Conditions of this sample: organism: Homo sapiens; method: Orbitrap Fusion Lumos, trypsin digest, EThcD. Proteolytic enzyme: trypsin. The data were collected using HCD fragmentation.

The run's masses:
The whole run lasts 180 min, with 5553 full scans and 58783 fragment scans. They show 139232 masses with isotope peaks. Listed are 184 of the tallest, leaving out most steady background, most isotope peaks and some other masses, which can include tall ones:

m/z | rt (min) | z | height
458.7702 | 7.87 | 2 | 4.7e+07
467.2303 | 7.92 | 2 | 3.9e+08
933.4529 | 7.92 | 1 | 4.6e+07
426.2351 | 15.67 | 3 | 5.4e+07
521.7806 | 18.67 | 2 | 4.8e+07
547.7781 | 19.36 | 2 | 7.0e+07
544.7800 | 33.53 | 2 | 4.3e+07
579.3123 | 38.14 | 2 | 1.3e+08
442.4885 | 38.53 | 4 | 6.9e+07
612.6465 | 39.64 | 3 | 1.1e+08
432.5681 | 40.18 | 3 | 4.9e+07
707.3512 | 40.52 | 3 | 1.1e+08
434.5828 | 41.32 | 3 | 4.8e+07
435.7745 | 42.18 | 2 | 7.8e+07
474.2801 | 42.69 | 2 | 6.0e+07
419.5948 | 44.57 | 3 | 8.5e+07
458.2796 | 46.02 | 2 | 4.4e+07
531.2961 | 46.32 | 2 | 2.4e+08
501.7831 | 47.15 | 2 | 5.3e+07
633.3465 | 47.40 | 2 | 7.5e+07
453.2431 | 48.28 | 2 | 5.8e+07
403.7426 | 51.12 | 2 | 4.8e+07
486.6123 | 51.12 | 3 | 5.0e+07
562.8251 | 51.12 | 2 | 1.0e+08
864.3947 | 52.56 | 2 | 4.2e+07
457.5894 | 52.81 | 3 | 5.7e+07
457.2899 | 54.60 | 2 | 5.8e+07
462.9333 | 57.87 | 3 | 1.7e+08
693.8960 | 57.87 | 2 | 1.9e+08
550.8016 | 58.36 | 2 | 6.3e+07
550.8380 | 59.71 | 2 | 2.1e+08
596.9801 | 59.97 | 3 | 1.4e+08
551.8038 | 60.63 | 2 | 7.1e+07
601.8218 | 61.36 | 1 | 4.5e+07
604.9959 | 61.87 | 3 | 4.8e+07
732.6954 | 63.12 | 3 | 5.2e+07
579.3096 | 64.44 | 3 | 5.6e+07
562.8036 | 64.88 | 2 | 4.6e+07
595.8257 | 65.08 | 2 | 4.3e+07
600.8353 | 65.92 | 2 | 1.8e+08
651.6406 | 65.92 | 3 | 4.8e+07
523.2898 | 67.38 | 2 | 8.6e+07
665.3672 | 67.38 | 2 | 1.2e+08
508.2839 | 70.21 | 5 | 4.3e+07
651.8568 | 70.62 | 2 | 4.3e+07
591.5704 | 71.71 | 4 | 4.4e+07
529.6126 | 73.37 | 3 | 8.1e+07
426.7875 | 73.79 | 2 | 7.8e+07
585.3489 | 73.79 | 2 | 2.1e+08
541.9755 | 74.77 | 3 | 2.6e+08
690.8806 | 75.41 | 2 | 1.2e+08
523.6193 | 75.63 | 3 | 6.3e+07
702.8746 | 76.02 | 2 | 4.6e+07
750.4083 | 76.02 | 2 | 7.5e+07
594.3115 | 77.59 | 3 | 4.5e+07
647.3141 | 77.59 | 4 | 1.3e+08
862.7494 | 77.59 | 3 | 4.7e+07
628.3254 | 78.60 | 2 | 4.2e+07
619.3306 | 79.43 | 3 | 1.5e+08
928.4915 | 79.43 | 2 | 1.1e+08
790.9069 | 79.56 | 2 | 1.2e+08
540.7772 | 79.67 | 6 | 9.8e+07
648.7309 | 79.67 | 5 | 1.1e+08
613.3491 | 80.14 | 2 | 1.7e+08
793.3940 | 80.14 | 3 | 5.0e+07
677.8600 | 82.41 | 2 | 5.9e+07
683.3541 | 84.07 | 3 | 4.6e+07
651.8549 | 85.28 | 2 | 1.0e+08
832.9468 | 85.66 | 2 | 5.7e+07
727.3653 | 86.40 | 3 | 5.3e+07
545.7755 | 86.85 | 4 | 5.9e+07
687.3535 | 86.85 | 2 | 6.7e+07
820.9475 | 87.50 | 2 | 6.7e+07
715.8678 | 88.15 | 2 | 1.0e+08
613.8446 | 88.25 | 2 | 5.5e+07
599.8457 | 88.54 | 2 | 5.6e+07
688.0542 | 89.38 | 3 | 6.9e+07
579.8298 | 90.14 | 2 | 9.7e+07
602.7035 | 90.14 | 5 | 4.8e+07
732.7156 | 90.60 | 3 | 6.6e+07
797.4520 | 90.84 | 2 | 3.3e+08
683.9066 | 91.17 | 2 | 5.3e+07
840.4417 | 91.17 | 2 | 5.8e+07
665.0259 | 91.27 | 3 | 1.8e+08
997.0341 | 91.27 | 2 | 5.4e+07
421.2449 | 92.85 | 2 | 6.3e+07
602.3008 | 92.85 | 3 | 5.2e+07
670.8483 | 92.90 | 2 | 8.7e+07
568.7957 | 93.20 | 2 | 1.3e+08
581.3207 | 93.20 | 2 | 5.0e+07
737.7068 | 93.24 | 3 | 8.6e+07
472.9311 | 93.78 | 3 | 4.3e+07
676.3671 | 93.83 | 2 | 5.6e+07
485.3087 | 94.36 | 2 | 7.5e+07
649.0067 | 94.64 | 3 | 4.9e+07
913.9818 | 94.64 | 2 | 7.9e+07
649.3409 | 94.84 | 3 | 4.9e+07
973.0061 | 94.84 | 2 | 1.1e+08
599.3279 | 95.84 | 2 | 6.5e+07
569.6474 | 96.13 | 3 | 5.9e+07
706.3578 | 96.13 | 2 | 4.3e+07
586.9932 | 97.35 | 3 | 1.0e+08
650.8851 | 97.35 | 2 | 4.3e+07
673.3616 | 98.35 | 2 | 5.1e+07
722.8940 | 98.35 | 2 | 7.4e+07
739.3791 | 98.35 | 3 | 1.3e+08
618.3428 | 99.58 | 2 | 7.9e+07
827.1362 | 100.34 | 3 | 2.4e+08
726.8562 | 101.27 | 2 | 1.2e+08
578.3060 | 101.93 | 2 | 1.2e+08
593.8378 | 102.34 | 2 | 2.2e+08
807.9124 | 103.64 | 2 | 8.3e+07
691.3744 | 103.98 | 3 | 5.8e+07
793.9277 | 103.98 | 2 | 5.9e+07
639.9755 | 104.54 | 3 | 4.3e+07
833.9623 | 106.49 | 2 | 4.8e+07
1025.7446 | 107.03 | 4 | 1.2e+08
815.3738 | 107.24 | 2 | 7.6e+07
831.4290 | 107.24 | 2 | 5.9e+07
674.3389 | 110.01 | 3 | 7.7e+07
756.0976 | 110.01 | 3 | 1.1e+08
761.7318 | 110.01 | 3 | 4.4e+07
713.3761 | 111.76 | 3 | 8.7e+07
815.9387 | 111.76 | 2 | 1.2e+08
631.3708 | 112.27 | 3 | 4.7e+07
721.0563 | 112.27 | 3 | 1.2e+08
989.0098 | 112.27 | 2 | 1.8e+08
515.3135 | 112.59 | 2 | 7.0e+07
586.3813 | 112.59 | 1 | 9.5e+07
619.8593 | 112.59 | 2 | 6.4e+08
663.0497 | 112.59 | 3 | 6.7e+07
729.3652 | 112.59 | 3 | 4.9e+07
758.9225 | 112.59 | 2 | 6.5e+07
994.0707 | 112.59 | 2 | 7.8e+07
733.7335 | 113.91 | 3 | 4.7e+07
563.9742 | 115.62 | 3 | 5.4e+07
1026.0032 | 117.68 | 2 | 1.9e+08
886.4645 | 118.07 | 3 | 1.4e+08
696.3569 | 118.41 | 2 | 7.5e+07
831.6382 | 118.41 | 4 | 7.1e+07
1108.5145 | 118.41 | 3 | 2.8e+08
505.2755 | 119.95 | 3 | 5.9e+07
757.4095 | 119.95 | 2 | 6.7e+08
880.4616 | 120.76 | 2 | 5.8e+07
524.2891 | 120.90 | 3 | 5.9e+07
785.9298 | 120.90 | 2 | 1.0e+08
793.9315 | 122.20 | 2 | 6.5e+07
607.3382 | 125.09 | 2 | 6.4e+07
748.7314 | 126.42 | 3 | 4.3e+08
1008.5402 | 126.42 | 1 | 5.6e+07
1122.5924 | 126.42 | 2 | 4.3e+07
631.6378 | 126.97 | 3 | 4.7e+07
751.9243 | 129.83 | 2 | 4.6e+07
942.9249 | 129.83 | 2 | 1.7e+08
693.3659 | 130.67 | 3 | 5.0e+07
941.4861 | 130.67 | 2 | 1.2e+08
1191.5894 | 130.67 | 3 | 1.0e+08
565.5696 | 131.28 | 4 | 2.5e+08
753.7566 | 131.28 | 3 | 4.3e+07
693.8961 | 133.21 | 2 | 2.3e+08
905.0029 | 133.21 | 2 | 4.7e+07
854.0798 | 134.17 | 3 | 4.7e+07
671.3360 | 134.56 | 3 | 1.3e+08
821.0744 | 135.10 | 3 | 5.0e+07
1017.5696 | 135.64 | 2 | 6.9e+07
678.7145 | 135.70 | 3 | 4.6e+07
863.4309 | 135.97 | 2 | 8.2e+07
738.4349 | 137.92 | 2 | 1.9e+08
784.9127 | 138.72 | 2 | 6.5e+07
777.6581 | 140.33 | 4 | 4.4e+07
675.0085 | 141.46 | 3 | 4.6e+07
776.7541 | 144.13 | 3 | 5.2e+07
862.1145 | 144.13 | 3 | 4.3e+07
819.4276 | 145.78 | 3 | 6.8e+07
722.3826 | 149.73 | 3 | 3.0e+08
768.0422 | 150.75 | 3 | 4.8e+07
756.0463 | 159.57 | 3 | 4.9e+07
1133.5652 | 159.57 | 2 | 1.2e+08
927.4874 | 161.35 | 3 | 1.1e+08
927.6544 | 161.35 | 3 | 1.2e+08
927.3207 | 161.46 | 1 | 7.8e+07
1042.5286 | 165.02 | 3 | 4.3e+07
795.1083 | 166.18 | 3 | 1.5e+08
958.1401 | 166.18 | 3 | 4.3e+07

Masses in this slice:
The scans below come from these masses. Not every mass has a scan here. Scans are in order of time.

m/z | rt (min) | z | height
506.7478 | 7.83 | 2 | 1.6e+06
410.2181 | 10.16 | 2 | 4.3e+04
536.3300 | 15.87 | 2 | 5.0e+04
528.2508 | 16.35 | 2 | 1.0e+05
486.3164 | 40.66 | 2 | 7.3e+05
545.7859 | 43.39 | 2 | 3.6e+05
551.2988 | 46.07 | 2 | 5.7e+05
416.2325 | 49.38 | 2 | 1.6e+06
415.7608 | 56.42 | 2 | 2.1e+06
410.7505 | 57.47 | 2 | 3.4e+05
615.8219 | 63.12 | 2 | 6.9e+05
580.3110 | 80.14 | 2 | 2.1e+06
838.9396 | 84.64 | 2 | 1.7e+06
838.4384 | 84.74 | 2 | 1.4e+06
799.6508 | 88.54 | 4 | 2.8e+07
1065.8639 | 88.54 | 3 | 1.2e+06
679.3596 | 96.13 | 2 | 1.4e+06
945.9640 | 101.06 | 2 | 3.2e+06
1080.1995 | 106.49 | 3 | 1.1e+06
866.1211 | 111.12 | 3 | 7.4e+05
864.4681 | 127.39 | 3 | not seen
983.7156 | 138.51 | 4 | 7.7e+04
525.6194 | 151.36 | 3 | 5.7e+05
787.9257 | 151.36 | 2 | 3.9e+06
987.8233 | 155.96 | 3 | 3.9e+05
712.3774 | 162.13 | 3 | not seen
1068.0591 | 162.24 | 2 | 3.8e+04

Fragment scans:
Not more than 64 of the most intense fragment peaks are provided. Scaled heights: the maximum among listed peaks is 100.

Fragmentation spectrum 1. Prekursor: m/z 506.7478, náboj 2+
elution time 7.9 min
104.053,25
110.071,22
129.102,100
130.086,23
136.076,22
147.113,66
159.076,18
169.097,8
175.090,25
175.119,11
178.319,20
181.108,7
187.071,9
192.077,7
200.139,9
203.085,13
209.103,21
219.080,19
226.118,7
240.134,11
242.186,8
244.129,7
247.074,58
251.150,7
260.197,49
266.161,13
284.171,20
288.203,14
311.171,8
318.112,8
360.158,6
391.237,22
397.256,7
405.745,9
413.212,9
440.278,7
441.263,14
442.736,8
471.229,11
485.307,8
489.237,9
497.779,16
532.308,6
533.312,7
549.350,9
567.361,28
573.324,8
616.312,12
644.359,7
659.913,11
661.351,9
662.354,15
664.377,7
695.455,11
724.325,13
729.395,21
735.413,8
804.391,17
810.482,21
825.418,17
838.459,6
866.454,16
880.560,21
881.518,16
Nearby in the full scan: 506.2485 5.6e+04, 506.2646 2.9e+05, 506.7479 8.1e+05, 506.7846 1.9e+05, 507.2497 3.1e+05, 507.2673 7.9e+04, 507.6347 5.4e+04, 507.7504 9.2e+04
Candidate: AHC[Carbamidomethyl]APDTLK 99%
Fragment matches: 110.07 [immonium H], 129.10 [y1-H2O], 130.09 [y1-NH3], 147.11 [y1], 181.11 [a2], 209.10 [b2], 242.19 [y2-H2O], 260.20 [y2], 471.23 [y8^2+], 573.32 [y5], 644.36 [y6], 804.39 [y7]

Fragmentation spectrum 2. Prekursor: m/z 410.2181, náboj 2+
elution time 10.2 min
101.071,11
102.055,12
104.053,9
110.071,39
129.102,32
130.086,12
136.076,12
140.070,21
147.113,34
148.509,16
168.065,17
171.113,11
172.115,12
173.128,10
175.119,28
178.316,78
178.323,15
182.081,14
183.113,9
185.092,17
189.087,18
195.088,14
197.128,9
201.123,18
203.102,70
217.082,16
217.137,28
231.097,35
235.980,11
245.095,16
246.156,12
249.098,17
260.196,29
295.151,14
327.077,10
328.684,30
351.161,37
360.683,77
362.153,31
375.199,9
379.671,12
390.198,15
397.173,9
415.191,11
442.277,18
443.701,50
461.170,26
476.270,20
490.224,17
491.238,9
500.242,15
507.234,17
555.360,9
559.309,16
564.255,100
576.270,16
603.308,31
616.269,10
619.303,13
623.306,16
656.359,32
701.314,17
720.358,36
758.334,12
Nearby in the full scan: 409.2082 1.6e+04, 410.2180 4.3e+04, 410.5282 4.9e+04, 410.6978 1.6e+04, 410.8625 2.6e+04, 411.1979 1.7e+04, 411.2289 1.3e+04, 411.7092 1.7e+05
Candidate: VPM[Oxidation]SEIK 85%
Fragment matches: 102.06 [immonium E], 104.05 [immonium M], 129.10 [y1-H2O], 130.09 [y1-NH3], 147.11 [y1], 197.13 [b2], 260.20 [y2], 328.68 [y6-CH4SO^2+], 360.68 [y6^2+], 476.27 [y4], 559.31 [y5-CH4SO], 623.31 [y5], 656.36 [y6-CH4SO], 720.36 [y6]

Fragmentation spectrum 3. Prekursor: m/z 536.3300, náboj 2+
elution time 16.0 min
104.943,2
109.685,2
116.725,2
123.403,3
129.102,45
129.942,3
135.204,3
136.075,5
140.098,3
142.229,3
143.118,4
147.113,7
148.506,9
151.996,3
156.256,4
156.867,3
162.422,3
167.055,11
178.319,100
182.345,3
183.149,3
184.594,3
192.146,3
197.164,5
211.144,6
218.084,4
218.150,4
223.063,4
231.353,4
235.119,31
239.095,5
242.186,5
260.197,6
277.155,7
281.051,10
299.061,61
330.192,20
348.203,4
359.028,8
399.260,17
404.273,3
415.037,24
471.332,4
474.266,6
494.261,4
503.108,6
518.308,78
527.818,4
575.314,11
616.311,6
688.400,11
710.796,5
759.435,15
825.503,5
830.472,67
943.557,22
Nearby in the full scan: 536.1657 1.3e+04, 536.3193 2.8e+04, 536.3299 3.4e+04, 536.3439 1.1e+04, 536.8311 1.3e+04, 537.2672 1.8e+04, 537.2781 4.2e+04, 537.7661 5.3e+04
Candidate: KIAAITPTTR 98%
Fragment matches: 242.19 [b2], 474.27 [y4], 527.82 [p-NH3^2+], 575.31 [y5], 688.40 [y6], 759.44 [y7], 830.47 [y8], 943.56 [y9]

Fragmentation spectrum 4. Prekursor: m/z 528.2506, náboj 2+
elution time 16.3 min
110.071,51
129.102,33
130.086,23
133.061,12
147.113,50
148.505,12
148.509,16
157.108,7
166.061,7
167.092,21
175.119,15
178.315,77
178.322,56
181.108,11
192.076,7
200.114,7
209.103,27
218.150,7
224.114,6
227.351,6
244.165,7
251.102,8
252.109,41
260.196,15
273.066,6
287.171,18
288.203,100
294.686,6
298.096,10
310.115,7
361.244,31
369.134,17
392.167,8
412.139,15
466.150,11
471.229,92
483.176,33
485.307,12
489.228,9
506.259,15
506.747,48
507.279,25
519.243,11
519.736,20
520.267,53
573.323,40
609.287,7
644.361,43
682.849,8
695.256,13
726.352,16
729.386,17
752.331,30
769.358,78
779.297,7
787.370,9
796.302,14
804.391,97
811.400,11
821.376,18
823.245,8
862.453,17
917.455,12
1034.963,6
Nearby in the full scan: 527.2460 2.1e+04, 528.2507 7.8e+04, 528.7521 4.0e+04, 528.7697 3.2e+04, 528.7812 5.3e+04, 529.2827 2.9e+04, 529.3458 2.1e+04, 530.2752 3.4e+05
Relative to scan 1, this peptide measures about 43.01 Da heavier. Shared peaks include scan 1's y1, y2, y5, y6, y7 and y8^2+. Shifted by that mass: that scan's b2 to 252.11.
Candidate: [Carbamyl]-AHC[Carbamidomethyl]APDTLK 90%
Fragment matches: 110.07 [immonium H], 129.10 [y1-H2O], 130.09 [y1-NH3], 147.11 [y1], 224.11 [a2], 252.11 [b2], 260.20 [y2], 298.10 [HC[Carbamidomethyl] internal], 361.24 [y3], 369.13 [HC[Carbamidomethyl]A internal], 412.14 [b3], 471.23 [y8^2+], 483.18 [b4], 519.24 [p-H2O^2+], 519.74 [p-NH3^2+], 573.32 [y5], 644.36 [y6], 695.26 [b6], 787.37 [y7-NH3], 796.30 [b7], 804.39 [y7]

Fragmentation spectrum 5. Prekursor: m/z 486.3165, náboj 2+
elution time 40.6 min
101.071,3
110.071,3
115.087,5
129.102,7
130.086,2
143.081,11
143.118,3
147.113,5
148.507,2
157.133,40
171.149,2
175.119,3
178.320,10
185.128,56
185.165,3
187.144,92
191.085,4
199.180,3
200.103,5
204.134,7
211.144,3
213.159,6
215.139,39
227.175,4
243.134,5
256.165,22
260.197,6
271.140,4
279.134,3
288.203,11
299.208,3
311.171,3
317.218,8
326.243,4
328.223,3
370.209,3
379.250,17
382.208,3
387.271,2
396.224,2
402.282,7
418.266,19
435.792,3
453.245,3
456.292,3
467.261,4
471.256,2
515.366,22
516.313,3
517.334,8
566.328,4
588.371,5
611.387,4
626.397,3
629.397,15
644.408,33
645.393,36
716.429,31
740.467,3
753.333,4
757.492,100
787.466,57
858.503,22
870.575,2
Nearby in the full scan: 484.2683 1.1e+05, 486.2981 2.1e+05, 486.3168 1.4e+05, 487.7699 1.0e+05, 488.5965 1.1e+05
Candidate: TILEIVRK 50%; TIIELVRK 50%
Fragment matches, assuming the first: 129.10 [y1-H2O], 130.09 [y1-NH3], 147.11 [y1], 185.17 [IV-CO internal], 187.14 [a2], 199.18 [IL-CO internal], 213.16 [IV internal], 215.14 [b2], 227.18 [IL internal], 243.13 [LE internal], 328.22 [b3], 379.25 [y6^2+], 402.28 [y3], 435.79 [y7^2+], 515.37 [y4], 626.40 [y5-H2O], 644.41 [y5], 740.47 [y6-NH3], 757.49 [y6], 870.58 [y7]

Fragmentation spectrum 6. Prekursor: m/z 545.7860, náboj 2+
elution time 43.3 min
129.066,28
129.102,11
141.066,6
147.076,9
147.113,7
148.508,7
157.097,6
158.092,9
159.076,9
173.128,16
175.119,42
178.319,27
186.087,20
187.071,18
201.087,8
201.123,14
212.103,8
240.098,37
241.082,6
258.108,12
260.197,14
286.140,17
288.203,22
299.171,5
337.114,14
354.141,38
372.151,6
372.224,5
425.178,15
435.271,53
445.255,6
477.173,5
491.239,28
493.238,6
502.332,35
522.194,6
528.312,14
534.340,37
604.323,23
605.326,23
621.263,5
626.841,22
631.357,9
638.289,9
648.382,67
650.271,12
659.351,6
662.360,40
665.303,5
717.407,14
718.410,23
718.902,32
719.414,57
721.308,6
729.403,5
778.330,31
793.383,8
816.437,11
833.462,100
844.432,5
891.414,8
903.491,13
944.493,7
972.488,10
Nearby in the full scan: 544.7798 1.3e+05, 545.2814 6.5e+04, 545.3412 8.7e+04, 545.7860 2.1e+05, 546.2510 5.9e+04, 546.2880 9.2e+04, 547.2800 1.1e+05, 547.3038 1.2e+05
Candidate: EQNANVFLR 99%
Fragment matches: 158.09 [y1-NH3], 175.12 [y1], 186.09 [NA internal], 240.10 [b2-H2O], 241.08 [b2-NH3], 258.11 [b2], 288.20 [y2], 354.14 [b3-H2O], 372.15 [b3], 425.18 [b4-H2O], 435.27 [y3], 534.34 [y4], 631.36 [y5-NH3], 638.29 [b6-H2O], 648.38 [y5], 719.41 [y6], 816.44 [y7-NH3], 833.46 [y7], 944.49 [y8-NH3]

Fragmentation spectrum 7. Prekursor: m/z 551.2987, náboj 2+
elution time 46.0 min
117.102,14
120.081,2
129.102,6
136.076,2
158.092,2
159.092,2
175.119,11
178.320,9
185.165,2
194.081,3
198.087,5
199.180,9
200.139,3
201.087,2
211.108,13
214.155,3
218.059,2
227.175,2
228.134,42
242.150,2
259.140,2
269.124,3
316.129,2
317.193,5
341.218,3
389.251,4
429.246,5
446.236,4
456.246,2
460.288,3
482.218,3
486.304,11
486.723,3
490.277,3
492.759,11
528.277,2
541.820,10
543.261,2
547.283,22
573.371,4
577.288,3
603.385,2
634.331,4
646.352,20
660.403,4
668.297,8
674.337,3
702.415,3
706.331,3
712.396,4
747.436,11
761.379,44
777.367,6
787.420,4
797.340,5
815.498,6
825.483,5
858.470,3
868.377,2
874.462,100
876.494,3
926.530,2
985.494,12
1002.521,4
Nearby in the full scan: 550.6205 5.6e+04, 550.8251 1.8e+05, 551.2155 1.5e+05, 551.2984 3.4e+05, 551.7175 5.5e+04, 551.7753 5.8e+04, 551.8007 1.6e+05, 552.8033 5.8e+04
Candidate: VQLDVTEAAR 99%
Fragment matches: 158.09 [y1-NH3], 175.12 [y1], 200.14 [a2], 201.09 [EA internal], 211.11 [b2-NH3], 214.16 [QL-CO internal], 228.13 [b2], 242.15 [QL internal], 317.19 [y3], 341.22 [b3], 446.24 [y4], 456.25 [b4], 492.76 [y9-H2O^2+], 547.28 [y5], 646.35 [y6], 761.38 [y7], 874.46 [y8], 985.49 [y9-NH3], 1002.52 [y9]
Probably mixed in: ERLELALTR, 2+, precursor 550.82. Ions: 389.25 [y3], 460.29 [y4], 528.28 [b4], 573.37 [y5], 702.42 [y6], 712.40 [b6], 815.50 [y7], 825.48 [b7], 926.53 [b8]

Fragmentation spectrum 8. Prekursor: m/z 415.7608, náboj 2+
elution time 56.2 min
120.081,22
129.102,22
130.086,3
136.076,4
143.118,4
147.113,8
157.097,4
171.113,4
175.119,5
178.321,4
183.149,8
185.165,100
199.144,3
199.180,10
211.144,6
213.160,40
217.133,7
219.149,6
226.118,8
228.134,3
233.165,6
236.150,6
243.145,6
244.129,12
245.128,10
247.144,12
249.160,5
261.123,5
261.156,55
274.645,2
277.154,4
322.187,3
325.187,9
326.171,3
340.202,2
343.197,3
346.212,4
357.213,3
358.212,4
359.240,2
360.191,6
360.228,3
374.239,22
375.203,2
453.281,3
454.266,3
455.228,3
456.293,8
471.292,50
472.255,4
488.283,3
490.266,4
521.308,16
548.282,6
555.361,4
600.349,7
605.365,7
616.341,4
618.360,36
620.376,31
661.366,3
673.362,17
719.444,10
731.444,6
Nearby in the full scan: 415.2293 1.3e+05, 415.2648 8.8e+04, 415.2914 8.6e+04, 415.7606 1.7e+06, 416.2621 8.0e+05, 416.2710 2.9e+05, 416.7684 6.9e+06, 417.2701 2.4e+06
Candidate: VLFPINK 99%
Fragment matches: 120.08 [immonium F], 129.10 [y1-H2O], 130.09 [y1-NH3], 147.11 [y1], 183.15 [PI-CO internal], 185.17 [a2], 211.14 [PI internal], 213.16 [b2], 217.13 [FP-CO internal], 228.13 [IN internal], 236.15 [y4^2+], 243.15 [y2-H2O], 244.13 [y2-NH3], 245.13 [FP internal], 261.16 [y2], 325.19 [PIN internal], 357.21 [y3-NH3], 358.21 [LFP internal], 360.23 [b3], 374.24 [y3], 453.28 [y4-H2O], 454.27 [y4-NH3], 471.29 [y4], 472.26 [FPIN internal], 618.36 [y5], 731.44 [y6]

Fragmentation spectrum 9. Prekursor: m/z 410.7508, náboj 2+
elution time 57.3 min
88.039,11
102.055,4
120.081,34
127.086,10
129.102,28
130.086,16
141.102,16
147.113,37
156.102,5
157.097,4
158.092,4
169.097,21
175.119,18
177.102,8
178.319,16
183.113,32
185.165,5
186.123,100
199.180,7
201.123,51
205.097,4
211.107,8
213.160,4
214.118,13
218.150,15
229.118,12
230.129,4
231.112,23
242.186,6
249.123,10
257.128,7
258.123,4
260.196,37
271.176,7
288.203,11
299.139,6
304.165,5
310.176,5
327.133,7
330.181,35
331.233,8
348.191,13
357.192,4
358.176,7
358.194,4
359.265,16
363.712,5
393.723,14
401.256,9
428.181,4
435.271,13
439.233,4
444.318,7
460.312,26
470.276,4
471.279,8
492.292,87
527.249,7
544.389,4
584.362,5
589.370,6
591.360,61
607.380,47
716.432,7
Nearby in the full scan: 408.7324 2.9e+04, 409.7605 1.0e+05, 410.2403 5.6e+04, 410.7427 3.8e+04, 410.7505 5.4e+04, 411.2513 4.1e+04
Candidate: NVFTVLK 99%
Fragment matches: 120.08 [immonium F], 129.10 [y1-H2O], 130.09 [y1-NH3], 147.11 [y1], 186.12 [a2], 214.12 [b2], 242.19 [y2-H2O], 260.20 [y2], 330.18 [VFT-H2O internal], 348.19 [VFT internal], 359.27 [y3], 460.31 [y4], 589.37 [y5-H2O], 607.38 [y5]

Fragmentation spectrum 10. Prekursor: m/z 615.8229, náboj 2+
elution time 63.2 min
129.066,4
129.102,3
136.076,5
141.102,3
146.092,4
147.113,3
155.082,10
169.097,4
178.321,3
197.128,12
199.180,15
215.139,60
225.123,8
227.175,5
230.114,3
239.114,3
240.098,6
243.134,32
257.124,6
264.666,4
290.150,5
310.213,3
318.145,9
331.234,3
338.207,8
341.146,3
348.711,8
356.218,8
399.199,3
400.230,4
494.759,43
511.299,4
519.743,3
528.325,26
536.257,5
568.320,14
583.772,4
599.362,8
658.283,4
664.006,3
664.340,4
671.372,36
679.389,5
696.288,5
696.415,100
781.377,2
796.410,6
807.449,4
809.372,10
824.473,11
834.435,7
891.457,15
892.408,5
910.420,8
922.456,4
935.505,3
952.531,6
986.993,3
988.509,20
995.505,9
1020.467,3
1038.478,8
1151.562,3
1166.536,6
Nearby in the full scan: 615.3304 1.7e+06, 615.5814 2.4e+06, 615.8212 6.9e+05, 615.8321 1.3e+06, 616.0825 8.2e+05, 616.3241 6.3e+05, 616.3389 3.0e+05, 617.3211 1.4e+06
Candidate: ELPGYPQDLAK 50%; ELPGYPQDIAK 50%
Fragment matches, assuming the first: 129.10 [y1-H2O], 136.08 [immonium Y], 147.11 [y1], 215.14 [a2], 225.12 [b2-H2O], 243.13 [b2], 318.15 [PGY internal], 331.23 [y3], 341.15 [PQD internal], 494.76 [y9^2+], 658.28 [PGYPQD internal], 671.37 [y6], 834.44 [y7], 891.46 [y8], 988.51 [y9]
Probably mixed in: ELLLGGGNIHC[Carbamidomethyl]LTQQQPAPQRK, 4+, precursor 615.33. Ions: 356.22 [b3], 528.33 [y4], 599.36 [y5], 696.42 [y6], 824.47 [y7], 952.53 [y8]

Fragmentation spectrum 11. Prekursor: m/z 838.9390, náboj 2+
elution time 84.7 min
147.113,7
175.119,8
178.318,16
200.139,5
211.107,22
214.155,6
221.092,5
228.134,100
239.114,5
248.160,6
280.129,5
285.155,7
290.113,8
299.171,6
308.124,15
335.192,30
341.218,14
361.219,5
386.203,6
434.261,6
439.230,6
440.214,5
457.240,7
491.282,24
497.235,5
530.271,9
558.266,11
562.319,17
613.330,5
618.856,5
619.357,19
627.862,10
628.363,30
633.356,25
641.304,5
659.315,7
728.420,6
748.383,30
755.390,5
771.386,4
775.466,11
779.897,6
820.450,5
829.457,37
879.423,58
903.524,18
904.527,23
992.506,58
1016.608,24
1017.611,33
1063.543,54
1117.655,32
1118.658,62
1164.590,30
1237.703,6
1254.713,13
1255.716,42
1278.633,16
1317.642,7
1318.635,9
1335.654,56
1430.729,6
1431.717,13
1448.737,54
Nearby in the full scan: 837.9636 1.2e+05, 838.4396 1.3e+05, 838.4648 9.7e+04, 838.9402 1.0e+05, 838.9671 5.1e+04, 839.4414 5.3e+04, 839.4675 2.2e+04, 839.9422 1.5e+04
Candidate: VQLGNTALMDAAGVSTK picked at isotope +1 99%
Fragment matches: 147.11 [y1], 200.14 [a2], 211.11 [b2-NH3], 228.13 [b2], 248.16 [y2], 285.16 [LGN internal], 299.17 [QLG internal], 335.19 [y3], 341.22 [b3], 386.20 [LGNT internal], 434.26 [y4], 440.21 [y9^2+], 491.28 [y5], 562.32 [y6], 613.33 [b6], 633.36 [y7], 748.38 [y8], 779.90 [y16-H2O^2+], 879.42 [y9], 992.51 [y10], 1063.54 [y11], 1164.59 [y12], 1278.63 [y13], 1317.64 [y14-H2O], 1318.64 [y14-NH3], 1335.65 [y14], 1430.73 [y15-H2O], 1431.72 [y15-NH3], 1448.74 [y15]

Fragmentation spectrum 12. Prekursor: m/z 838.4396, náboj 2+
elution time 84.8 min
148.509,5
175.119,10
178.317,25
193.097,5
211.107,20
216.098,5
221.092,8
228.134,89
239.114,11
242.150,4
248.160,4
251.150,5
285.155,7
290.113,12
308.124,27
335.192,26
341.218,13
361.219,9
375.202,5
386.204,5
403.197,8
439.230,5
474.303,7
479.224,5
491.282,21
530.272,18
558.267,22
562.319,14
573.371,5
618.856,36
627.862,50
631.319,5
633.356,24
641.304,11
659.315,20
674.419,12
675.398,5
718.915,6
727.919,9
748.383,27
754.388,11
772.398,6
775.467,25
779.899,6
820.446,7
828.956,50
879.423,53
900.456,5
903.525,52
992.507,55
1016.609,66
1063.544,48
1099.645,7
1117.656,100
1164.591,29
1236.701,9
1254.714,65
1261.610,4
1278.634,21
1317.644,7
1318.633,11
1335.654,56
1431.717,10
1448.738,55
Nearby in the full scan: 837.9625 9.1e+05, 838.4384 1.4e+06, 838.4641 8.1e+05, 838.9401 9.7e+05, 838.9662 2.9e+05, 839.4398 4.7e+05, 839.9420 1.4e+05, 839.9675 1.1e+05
Candidate: VQLGNTALMDAAGVSTK 99%
Fragment matches: 211.11 [b2-NH3], 216.10 [NT internal], 228.13 [b2], 242.15 [QL internal], 248.16 [y2], 285.16 [LGN internal], 335.19 [y3], 341.22 [b3], 386.20 [LGNT internal], 491.28 [y5], 562.32 [y6], 633.36 [y7], 748.38 [y8], 779.90 [y16-H2O^2+], 879.42 [y9], 992.51 [y10], 1063.54 [y11], 1164.59 [y12], 1261.61 [y13-NH3], 1278.63 [y13], 1317.64 [y14-H2O], 1318.63 [y14-NH3], 1335.65 [y14], 1431.72 [y15-NH3], 1448.74 [y15]
Probably mixed in: GYSIHTLQTTVLSVR, 2+, precursor 837.96. Ions: 175.12 [y1], 221.09 [b2], 308.12 [b3], 361.22 [y3], 474.30 [y4], 558.27 [b5], 573.37 [y5], 659.32 [b6], 674.42 [y6], 772.40 [b7], 775.47 [y7], 900.46 [b8], 903.53 [y8], 1016.61 [y9], 1117.66 [y10], 1254.71 [y11]

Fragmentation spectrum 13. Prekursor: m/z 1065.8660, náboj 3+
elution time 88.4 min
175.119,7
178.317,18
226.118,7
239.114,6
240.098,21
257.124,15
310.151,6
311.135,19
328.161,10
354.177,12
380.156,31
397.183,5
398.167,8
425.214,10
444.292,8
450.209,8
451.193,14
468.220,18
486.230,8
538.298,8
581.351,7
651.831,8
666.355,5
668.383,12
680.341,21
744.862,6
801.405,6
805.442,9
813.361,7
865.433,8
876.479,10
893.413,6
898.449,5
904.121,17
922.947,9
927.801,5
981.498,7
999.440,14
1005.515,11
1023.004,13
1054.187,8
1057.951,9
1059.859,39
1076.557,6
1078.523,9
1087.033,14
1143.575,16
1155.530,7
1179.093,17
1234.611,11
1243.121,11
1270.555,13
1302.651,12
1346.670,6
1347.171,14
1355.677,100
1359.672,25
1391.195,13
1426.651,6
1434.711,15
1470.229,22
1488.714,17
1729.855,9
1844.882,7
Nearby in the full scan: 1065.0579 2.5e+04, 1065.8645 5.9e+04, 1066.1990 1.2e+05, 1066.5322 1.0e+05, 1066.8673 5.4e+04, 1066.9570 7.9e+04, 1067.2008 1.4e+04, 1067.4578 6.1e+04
Candidate: QQASAPQQAIQTVDQLEGPEAEAHSHGVLR 99%
Fragment matches: 175.12 [y1], 226.12 [PQ internal], 239.11 [b2-H2O], 240.10 [b2-NH3], 257.12 [b2], 310.15 [b3-H2O], 311.14 [b3-NH3], 328.16 [b3], 354.18 [PQQ internal], 397.18 [b4-H2O], 398.17 [b4-NH3], 425.21 [APQQ internal], 444.29 [y4], 468.22 [b5-H2O], 486.23 [b5], 538.30 [PQQAI internal], 581.35 [y5], 651.83 [y12^2+], 666.36 [PQQAIQ internal], 668.38 [y6], 680.34 [y13^2+], 744.86 [y14^2+], 801.41 [y15^2+], 805.44 [y7], 865.43 [y16^2+], 876.48 [y8], 893.41 [b9-NH3], 922.95 [y17^2+], 1005.52 [y9], 1023.00 [y19^2+], 1059.86 [p-H2O^3+], 1076.56 [y10], 1078.52 [y20-NH3^2+], 1087.03 [y20^2+], 1143.58 [y21^2+], 1179.09 [y22^2+], 1234.61 [b12-H2O], 1243.12 [y23^2+], 1302.65 [y12], 1346.67 [y25-H2O^2+], 1347.17 [y25-NH3^2+], 1355.68 [y25^2+], 1359.67 [y13], 1391.20 [y26^2+], 1434.71 [y27^2+], 1470.23 [y28^2+], 1488.71 [y14], 1729.86 [y16], 1844.88 [y17]

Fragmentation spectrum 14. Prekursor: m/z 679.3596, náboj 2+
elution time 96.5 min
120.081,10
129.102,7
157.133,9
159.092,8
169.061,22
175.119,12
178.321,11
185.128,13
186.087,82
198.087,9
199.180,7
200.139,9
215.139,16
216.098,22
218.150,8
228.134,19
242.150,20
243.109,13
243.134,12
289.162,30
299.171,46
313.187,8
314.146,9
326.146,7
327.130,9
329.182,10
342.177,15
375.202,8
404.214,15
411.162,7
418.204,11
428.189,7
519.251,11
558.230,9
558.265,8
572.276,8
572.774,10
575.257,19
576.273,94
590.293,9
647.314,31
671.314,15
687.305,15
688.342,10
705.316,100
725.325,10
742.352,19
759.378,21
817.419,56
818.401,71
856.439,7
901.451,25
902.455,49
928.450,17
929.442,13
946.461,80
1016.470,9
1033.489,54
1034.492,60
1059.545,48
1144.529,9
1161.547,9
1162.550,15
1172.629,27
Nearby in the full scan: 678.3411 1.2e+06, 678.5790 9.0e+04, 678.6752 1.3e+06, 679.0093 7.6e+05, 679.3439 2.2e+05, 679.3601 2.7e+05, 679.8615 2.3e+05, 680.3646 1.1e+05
Candidate: NALLEGLGWGEAK 85%
Fragment matches: 129.10 [y1-H2O], 159.09 [immonium W], 169.06 [b2-NH3], 186.09 [b2], 200.14 [y2-H2O], 218.15 [y2], 228.13 [GLG internal], 299.17 [b3], 329.18 [y3-H2O], 404.21 [y4], 590.29 [y5], 647.31 [y6], 817.42 [y8], 928.45 [y9-H2O], 929.44 [y9-NH3], 946.46 [y9], 1059.55 [y10], 1172.63 [y11]

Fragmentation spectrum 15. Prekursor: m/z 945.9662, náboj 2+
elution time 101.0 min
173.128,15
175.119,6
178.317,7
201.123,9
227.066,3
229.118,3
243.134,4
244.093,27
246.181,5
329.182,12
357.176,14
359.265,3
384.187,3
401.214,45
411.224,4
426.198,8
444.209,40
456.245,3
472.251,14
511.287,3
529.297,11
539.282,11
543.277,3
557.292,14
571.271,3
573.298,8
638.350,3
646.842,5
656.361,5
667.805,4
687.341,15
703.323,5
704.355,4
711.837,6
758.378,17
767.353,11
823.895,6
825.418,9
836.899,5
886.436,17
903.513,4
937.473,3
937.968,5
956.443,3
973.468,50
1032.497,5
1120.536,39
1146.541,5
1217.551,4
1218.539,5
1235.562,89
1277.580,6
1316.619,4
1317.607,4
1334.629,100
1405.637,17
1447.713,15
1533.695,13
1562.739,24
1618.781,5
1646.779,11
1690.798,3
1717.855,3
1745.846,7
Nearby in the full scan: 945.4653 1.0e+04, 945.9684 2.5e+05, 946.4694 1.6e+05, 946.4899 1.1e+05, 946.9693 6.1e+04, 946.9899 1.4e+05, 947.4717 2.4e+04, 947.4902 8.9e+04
Candidate: SIQDIVDFSQANTAPER 99%
Fragment matches: 173.13 [a2], 175.12 [y1], 201.12 [b2], 229.12 [DI internal], 244.09 [QD internal], 329.18 [b3], 357.18 [IQD internal], 384.19 [y3-NH3], 401.21 [y3], 426.20 [b4-H2O], 444.21 [b4], 456.25 [QDIV internal], 472.25 [y4], 529.30 [a5], 539.28 [b5-H2O], 557.29 [b5], 573.30 [y5], 638.35 [b6-H2O], 656.36 [b6], 687.34 [y6], 758.38 [y7], 836.90 [y15-H2O^2+], 886.44 [y8], 956.44 [y9-NH3], 973.47 [y9], 1120.54 [y10], 1217.55 [y11-H2O], 1218.54 [y11-NH3], 1235.56 [y11], 1316.62 [y12-H2O], 1317.61 [y12-NH3], 1334.63 [y12], 1447.71 [y13], 1562.74 [y14], 1690.80 [y15]

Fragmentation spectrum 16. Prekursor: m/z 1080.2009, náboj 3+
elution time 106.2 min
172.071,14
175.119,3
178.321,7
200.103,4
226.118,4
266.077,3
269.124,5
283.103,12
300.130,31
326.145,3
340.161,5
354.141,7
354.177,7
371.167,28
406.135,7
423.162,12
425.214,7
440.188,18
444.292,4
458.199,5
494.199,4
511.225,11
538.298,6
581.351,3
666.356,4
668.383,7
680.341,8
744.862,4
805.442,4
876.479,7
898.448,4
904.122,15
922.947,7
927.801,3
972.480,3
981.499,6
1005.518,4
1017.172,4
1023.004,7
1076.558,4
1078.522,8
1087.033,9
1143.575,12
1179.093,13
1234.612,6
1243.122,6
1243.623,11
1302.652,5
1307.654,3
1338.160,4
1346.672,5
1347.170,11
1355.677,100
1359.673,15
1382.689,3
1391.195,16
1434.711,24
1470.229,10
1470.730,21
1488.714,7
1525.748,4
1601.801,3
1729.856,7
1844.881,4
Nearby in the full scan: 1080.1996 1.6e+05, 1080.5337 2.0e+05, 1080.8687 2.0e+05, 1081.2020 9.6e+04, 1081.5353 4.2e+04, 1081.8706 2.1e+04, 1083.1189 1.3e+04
Relative to scan 13, this peptide measures about 43.00 Da heavier. Shared peaks include scan 13's y20^2+, y21^2+, y22^2+, y23^2+, y25^2+, y26^2+, y27^2+ and y28^2+. Moved by the same mass: scan 13's b2 to 300.13, b3 to 371.17.
Candidate: [Carbamyl]-QQASAPQQAIQTVDQLEGPEAEAHSHGVLR 90%
Fragment matches: 172.07 [b1], 175.12 [y1], 200.10 [QA internal], 226.12 [PQ internal], 283.10 [b2-NH3], 300.13 [b2], 354.14 [b3-NH3], 354.18 [PQQ internal], 371.17 [b3], 425.21 [APQQ internal], 440.19 [b4-H2O], 444.29 [y4], 458.20 [b4], 511.23 [b5-H2O], 538.30 [PQQAI internal], 581.35 [y5], 666.36 [PQQAIQ internal], 668.38 [y6], 680.34 [y13^2+], 744.86 [y14^2+], 805.44 [y7], 876.48 [y8], 922.95 [y17^2+], 972.48 [y18^2+], 1005.52 [y9], 1023.00 [y19^2+], 1076.56 [y10], 1078.52 [y20-NH3^2+], 1087.03 [y20^2+], 1143.58 [y21^2+], 1179.09 [y22^2+], 1234.61 [y23-NH3^2+], 1243.12 [y23^2+], 1243.62 [y23^2+ 13C], 1302.65 [y12], 1346.67 [y25-H2O^2+], 1347.17 [y25-NH3^2+], 1355.68 [y25^2+], 1359.67 [y13], 1382.69 [y26-NH3^2+], 1391.20 [y26^2+], 1434.71 [y27^2+], 1470.23 [y28^2+], 1470.73 [y28^2+ 13C], 1488.71 [y14], 1525.75 [y29-NH3^2+], 1601.80 [y15], 1729.86 [y16], 1844.88 [y17]

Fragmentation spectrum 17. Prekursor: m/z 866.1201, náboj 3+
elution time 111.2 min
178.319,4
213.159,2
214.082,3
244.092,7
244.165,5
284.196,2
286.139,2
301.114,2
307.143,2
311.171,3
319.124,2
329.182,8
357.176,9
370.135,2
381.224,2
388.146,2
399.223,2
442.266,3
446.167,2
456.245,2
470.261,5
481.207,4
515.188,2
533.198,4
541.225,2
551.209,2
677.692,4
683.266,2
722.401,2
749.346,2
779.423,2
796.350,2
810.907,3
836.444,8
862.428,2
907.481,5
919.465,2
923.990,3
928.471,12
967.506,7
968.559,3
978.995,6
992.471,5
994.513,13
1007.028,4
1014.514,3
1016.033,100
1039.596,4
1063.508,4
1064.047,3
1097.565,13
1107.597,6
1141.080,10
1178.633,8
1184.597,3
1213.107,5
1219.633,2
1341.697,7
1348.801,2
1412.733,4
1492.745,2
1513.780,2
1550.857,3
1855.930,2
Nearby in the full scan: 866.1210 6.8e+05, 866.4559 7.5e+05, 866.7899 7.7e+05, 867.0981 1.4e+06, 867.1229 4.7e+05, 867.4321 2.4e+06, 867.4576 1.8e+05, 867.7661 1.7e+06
Candidate: ADGLIVATPTGSTAYALSAGGPIMHPK 99%
Fragment matches: 244.09 [b3], 244.17 [y2], 284.20 [GLI internal], 286.14 [DGL internal], 329.18 [a4], 357.18 [b4], 381.22 [y3], 399.22 [DGLI internal], 442.27 [a5], 470.26 [b5], 722.40 [y6], 779.42 [y7], 836.44 [y8], 907.48 [y9], 919.47 [y19-H2O^2+], 928.47 [y19^2+], 979.00 [y20^2+], 994.51 [y10], 1014.51 [y21^2+], 1064.05 [y22^2+], 1107.60 [y11], 1178.63 [y12], 1341.70 [y13], 1412.73 [y14], 1513.78 [y15], 1855.93 [y19]

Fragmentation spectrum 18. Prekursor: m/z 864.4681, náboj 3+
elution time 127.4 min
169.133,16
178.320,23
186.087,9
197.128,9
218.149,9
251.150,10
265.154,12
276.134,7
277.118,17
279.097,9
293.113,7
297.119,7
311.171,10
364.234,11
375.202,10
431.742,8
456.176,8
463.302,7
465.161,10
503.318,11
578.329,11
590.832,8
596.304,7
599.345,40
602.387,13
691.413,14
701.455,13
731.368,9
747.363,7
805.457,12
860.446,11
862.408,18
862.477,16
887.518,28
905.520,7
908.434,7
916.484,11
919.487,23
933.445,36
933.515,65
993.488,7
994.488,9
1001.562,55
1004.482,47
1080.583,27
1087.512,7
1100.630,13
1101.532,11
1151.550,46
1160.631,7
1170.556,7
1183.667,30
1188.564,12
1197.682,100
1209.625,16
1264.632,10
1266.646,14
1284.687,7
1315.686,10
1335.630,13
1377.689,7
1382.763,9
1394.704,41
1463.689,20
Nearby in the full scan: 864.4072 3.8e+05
Candidate: LHLVDLNGAFEGQPVNGEVVTAIAK 99%
Fragment matches: 169.13 [PV-CO internal], 186.09 [GQ internal], 197.13 [PV internal], 218.15 [y2], 251.15 [b2], 276.13 [GAF internal], 277.12 [FE internal], 311.17 [PVN internal], 364.23 [b3], 431.74 [b8^2+], 463.30 [b4], 503.32 [y5], 578.33 [b5], 590.83 [y12-NH3^2+], 596.30 [PVNGEV internal], 599.35 [y12^2+], 602.39 [y6], 691.41 [b6], 701.46 [y7], 805.46 [b7], 862.48 [b8], 887.52 [y9], 905.52 [a9], 916.48 [b9-NH3], 933.52 [b9], 1001.56 [y10], 1080.58 [b10], 1100.63 [y11], 1197.68 [y12], 1209.63 [b11], 1266.65 [b12], 1377.69 [b13-NH3], 1382.76 [y14], 1394.70 [b13]

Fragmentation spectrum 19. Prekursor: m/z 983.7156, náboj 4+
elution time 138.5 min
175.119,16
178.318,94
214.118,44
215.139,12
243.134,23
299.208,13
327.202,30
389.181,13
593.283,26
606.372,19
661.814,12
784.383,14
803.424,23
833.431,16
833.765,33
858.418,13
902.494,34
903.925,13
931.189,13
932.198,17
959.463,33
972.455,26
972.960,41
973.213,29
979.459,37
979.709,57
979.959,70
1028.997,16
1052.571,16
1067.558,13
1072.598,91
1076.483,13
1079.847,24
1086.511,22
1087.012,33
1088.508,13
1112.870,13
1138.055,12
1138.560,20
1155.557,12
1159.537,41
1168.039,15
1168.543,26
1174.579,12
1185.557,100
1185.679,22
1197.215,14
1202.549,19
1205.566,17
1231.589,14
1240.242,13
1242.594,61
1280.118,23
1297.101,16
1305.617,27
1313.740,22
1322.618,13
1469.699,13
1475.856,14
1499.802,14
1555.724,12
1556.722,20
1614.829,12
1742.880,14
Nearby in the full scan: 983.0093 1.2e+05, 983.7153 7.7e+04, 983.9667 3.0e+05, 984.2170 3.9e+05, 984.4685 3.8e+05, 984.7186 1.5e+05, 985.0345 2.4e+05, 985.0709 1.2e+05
Candidate: GLLEPTRREAGC[Carbamidomethyl]EQYDLHQDLQHPETFYMLER 90%
Fragment matches: 175.12 [y1], 593.28 [y9^2+], 661.81 [y10^2+], 858.42 [y6], 903.93 [y14^2+], 959.46 [y7], 972.46 [y15^2+], 972.96 [y15^2+ 13C], 979.46 [p-NH3^4+], 979.71 [p-NH3^4+ 13C], 979.96 [p-NH3^4+ 13C2], 1029.00 [y16^2+], 1086.51 [y17^2+], 1087.01 [y17^2+ 13C], 1088.51 [y8], 1159.54 [y18-NH3^2+], 1168.04 [y18^2+], 1168.54 [y18^2+ 13C], 1185.56 [y9], 1297.10 [b22-NH3^2+], 1305.62 [b22^2+], 1322.62 [y10]

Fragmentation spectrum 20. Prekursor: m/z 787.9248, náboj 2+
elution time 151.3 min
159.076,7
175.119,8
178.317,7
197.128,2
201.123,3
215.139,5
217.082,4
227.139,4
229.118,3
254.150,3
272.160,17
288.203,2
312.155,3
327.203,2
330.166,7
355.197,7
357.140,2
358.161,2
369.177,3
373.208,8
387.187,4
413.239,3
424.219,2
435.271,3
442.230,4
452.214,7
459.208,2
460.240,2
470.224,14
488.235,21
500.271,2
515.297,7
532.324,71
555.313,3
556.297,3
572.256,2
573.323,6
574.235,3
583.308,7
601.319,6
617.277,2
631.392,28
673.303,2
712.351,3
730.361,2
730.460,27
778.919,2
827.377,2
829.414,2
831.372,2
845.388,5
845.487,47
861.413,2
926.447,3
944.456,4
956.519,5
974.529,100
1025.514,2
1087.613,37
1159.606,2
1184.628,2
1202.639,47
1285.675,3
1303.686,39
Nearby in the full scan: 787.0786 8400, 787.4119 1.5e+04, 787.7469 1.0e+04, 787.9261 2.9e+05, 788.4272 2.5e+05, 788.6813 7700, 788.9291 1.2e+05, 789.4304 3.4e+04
Candidate: TGLTDIEDVVPFIR 99%
Fragment matches: 159.08 [b2], 175.12 [y1], 197.13 [VP internal], 201.12 [DI-CO internal], 215.14 [LT internal], 217.08 [TD internal], 229.12 [DI internal], 254.15 [b3-H2O], 272.16 [b3], 288.20 [y2], 312.16 [LTD-H2O internal], 330.17 [LTD internal], 355.20 [b4-H2O], 358.16 [DIE internal], 373.21 [b4], 387.19 [GLTD internal], 435.27 [y3], 459.21 [TDIE internal], 460.24 [a5], 470.22 [b5-H2O], 488.24 [b5], 515.30 [y4-NH3], 532.32 [y4], 573.32 [a6], 583.31 [b6-H2O], 601.32 [b6], 631.39 [y5], 712.35 [b7-H2O], 730.36 [b7], 730.46 [y6], 778.92 [p-H2O^2+], 827.38 [b8-H2O], 845.39 [b8], 845.49 [y7], 926.45 [b9-H2O], 944.46 [b9], 956.52 [y8-H2O], 974.53 [y8], 1025.51 [b10-H2O], 1087.61 [y9], 1184.63 [y10-H2O], 1202.64 [y10], 1285.68 [y11-H2O], 1303.69 [y11]

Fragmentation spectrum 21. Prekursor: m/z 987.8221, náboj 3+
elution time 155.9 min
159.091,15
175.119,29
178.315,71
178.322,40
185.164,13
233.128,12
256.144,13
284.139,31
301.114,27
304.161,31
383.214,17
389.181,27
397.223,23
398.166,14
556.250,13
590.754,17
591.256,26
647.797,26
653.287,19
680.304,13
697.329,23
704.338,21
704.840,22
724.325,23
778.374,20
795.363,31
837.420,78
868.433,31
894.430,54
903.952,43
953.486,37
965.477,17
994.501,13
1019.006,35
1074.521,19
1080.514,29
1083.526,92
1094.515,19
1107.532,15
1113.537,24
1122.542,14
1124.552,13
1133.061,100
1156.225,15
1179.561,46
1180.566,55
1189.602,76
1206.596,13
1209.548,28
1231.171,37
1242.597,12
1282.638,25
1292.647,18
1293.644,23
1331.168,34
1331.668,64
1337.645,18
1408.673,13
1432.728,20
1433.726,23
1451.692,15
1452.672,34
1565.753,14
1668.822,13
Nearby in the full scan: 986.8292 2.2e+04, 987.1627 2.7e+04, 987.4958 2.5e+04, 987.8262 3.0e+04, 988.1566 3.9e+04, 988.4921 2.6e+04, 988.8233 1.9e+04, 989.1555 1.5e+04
Candidate: ADNPWLVEMVAGLIDKDEQPEEVAHR 99%
Fragment matches: 159.09 [immonium W], 175.12 [y1], 256.14 [PW-CO internal], 284.14 [PW internal], 301.11 [b3], 383.21 [y3], 397.22 [PWL internal], 398.17 [b4], 680.30 [b6-NH3], 697.33 [b6], 837.42 [y7], 868.43 [y15^2+], 903.95 [y16^2+], 953.49 [y17^2+], 965.48 [y8], 1019.01 [y18^2+], 1074.52 [y19-H2O^2+], 1083.53 [y19^2+], 1094.52 [y9], 1124.55 [y20-NH3^2+], 1133.06 [y20^2+], 1189.60 [y21^2+], 1209.55 [y10], 1282.64 [y22^2+], 1331.17 [y23^2+], 1331.67 [y23^2+ 13C], 1337.65 [y11], 1452.67 [y12], 1565.75 [y13]

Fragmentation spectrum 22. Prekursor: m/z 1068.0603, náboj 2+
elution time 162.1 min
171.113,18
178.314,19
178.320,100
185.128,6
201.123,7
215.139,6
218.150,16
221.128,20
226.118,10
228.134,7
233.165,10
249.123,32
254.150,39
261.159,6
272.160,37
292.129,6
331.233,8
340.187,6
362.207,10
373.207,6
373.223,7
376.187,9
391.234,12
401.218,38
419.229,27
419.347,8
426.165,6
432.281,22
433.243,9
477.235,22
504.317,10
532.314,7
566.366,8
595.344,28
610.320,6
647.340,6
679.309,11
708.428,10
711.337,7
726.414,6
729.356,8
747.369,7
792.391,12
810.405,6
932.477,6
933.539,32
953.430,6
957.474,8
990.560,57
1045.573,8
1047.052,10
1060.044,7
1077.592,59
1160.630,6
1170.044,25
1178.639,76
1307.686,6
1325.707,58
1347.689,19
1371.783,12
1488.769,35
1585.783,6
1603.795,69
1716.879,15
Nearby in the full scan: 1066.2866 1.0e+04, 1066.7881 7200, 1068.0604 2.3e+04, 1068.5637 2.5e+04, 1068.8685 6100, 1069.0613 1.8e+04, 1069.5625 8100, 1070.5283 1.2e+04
Candidate: AVTFIDYFTSGPQLYTLAK 99%
Fragment matches: 171.11 [b2], 185.13 [LA internal], 201.12 [y2-NH3], 215.14 [TL internal], 218.15 [y2], 221.13 [TF-CO internal], 226.12 [PQ internal], 233.17 [FI-CO internal], 249.12 [TF internal], 254.15 [b3-H2O], 261.16 [FI internal], 272.16 [b3], 331.23 [y3], 362.21 [TFI internal], 376.19 [FID internal], 391.23 [a4], 401.22 [b4-H2O], 419.23 [b4], 426.17 [DYF internal], 432.28 [y4], 477.24 [TFID internal], 504.32 [a5], 532.31 [b5], 595.34 [y5], 647.34 [b6], 708.43 [y6], 792.39 [b7-H2O], 810.41 [b7], 932.48 [y16^2+], 933.54 [y8], 957.47 [b8], 990.56 [y9], 1077.59 [y10], 1160.63 [y11-H2O], 1178.64 [y11], 1307.69 [y12-H2O], 1325.71 [y12], 1488.77 [y13], 1585.78 [y14-H2O], 1603.80 [y14], 1716.88 [y15]

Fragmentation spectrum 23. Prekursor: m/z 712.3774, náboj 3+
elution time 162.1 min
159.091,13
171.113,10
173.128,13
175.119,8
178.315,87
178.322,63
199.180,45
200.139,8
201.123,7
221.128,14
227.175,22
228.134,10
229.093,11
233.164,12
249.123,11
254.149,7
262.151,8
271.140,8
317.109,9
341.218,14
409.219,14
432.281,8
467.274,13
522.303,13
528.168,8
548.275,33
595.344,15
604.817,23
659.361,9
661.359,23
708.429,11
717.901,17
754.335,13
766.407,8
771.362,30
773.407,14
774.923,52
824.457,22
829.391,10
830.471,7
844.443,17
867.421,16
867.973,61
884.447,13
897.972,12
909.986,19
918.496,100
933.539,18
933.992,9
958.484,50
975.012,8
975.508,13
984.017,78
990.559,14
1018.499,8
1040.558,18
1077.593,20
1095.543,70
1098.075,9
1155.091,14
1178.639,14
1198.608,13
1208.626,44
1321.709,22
The same neutral mass as scan 22, in a different charge state and at about the same time. Shared peaks include scan 22's b2, y4, y5, y6, y8, y9, y10 and y11.
Candidate: AVTFIDYFTSGPQLYTLAK 90%
Fragment matches: 171.11 [b2], 200.14 [y2-H2O], 201.12 [y2-NH3], 254.15 [b3-H2O], 432.28 [y4], 467.27 [y8^2+], 595.34 [y5], 708.43 [y6], 933.54 [y8], 990.56 [y9], 1077.59 [y10], 1178.64 [y11]

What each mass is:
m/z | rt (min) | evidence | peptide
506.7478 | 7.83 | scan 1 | AHC[Carbamidomethyl]APDTLK
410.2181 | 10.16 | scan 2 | VPM[Oxidation]SEIK
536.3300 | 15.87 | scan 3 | KIAAITPTTR
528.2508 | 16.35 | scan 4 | [Carbamyl]-AHC[Carbamidomethyl]APDTLK
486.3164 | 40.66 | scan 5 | TILEIVRK (I or L uncertain)
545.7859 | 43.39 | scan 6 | EQNANVFLR
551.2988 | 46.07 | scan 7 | VQLDVTEAAR
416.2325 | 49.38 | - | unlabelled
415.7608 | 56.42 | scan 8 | VLFPINK
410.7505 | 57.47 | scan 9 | NVFTVLK
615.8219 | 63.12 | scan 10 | ELPGYPQDLAK (I or L uncertain)
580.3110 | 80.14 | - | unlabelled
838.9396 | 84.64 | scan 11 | VQLGNTALMDAAGVSTK picked at isotope +1
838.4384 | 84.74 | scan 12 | VQLGNTALMDAAGVSTK
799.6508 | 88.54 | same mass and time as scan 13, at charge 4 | QQASAPQQAIQTVDQLEGPEAEAHSHGVLR
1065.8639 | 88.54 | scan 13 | QQASAPQQAIQTVDQLEGPEAEAHSHGVLR
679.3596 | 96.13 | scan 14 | NALLEGLGWGEAK
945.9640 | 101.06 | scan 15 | SIQDIVDFSQANTAPER
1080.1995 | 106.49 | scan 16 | [Carbamyl]-QQASAPQQAIQTVDQLEGPEAEAHSHGVLR
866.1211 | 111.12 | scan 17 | ADGLIVATPTGSTAYALSAGGPIMHPK
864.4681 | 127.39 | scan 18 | LHLVDLNGAFEGQPVNGEVVTAIAK
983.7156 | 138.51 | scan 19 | GLLEPTRREAGC[Carbamidomethyl]EQYDLHQDLQHPETFYMLER
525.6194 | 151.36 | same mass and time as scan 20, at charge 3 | TGLTDIEDVVPFIR
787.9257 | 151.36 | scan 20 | TGLTDIEDVVPFIR
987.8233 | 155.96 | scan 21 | ADNPWLVEMVAGLIDKDEQPEEVAHR
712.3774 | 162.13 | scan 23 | AVTFIDYFTSGPQLYTLAK
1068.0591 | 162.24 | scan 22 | AVTFIDYFTSGPQLYTLAK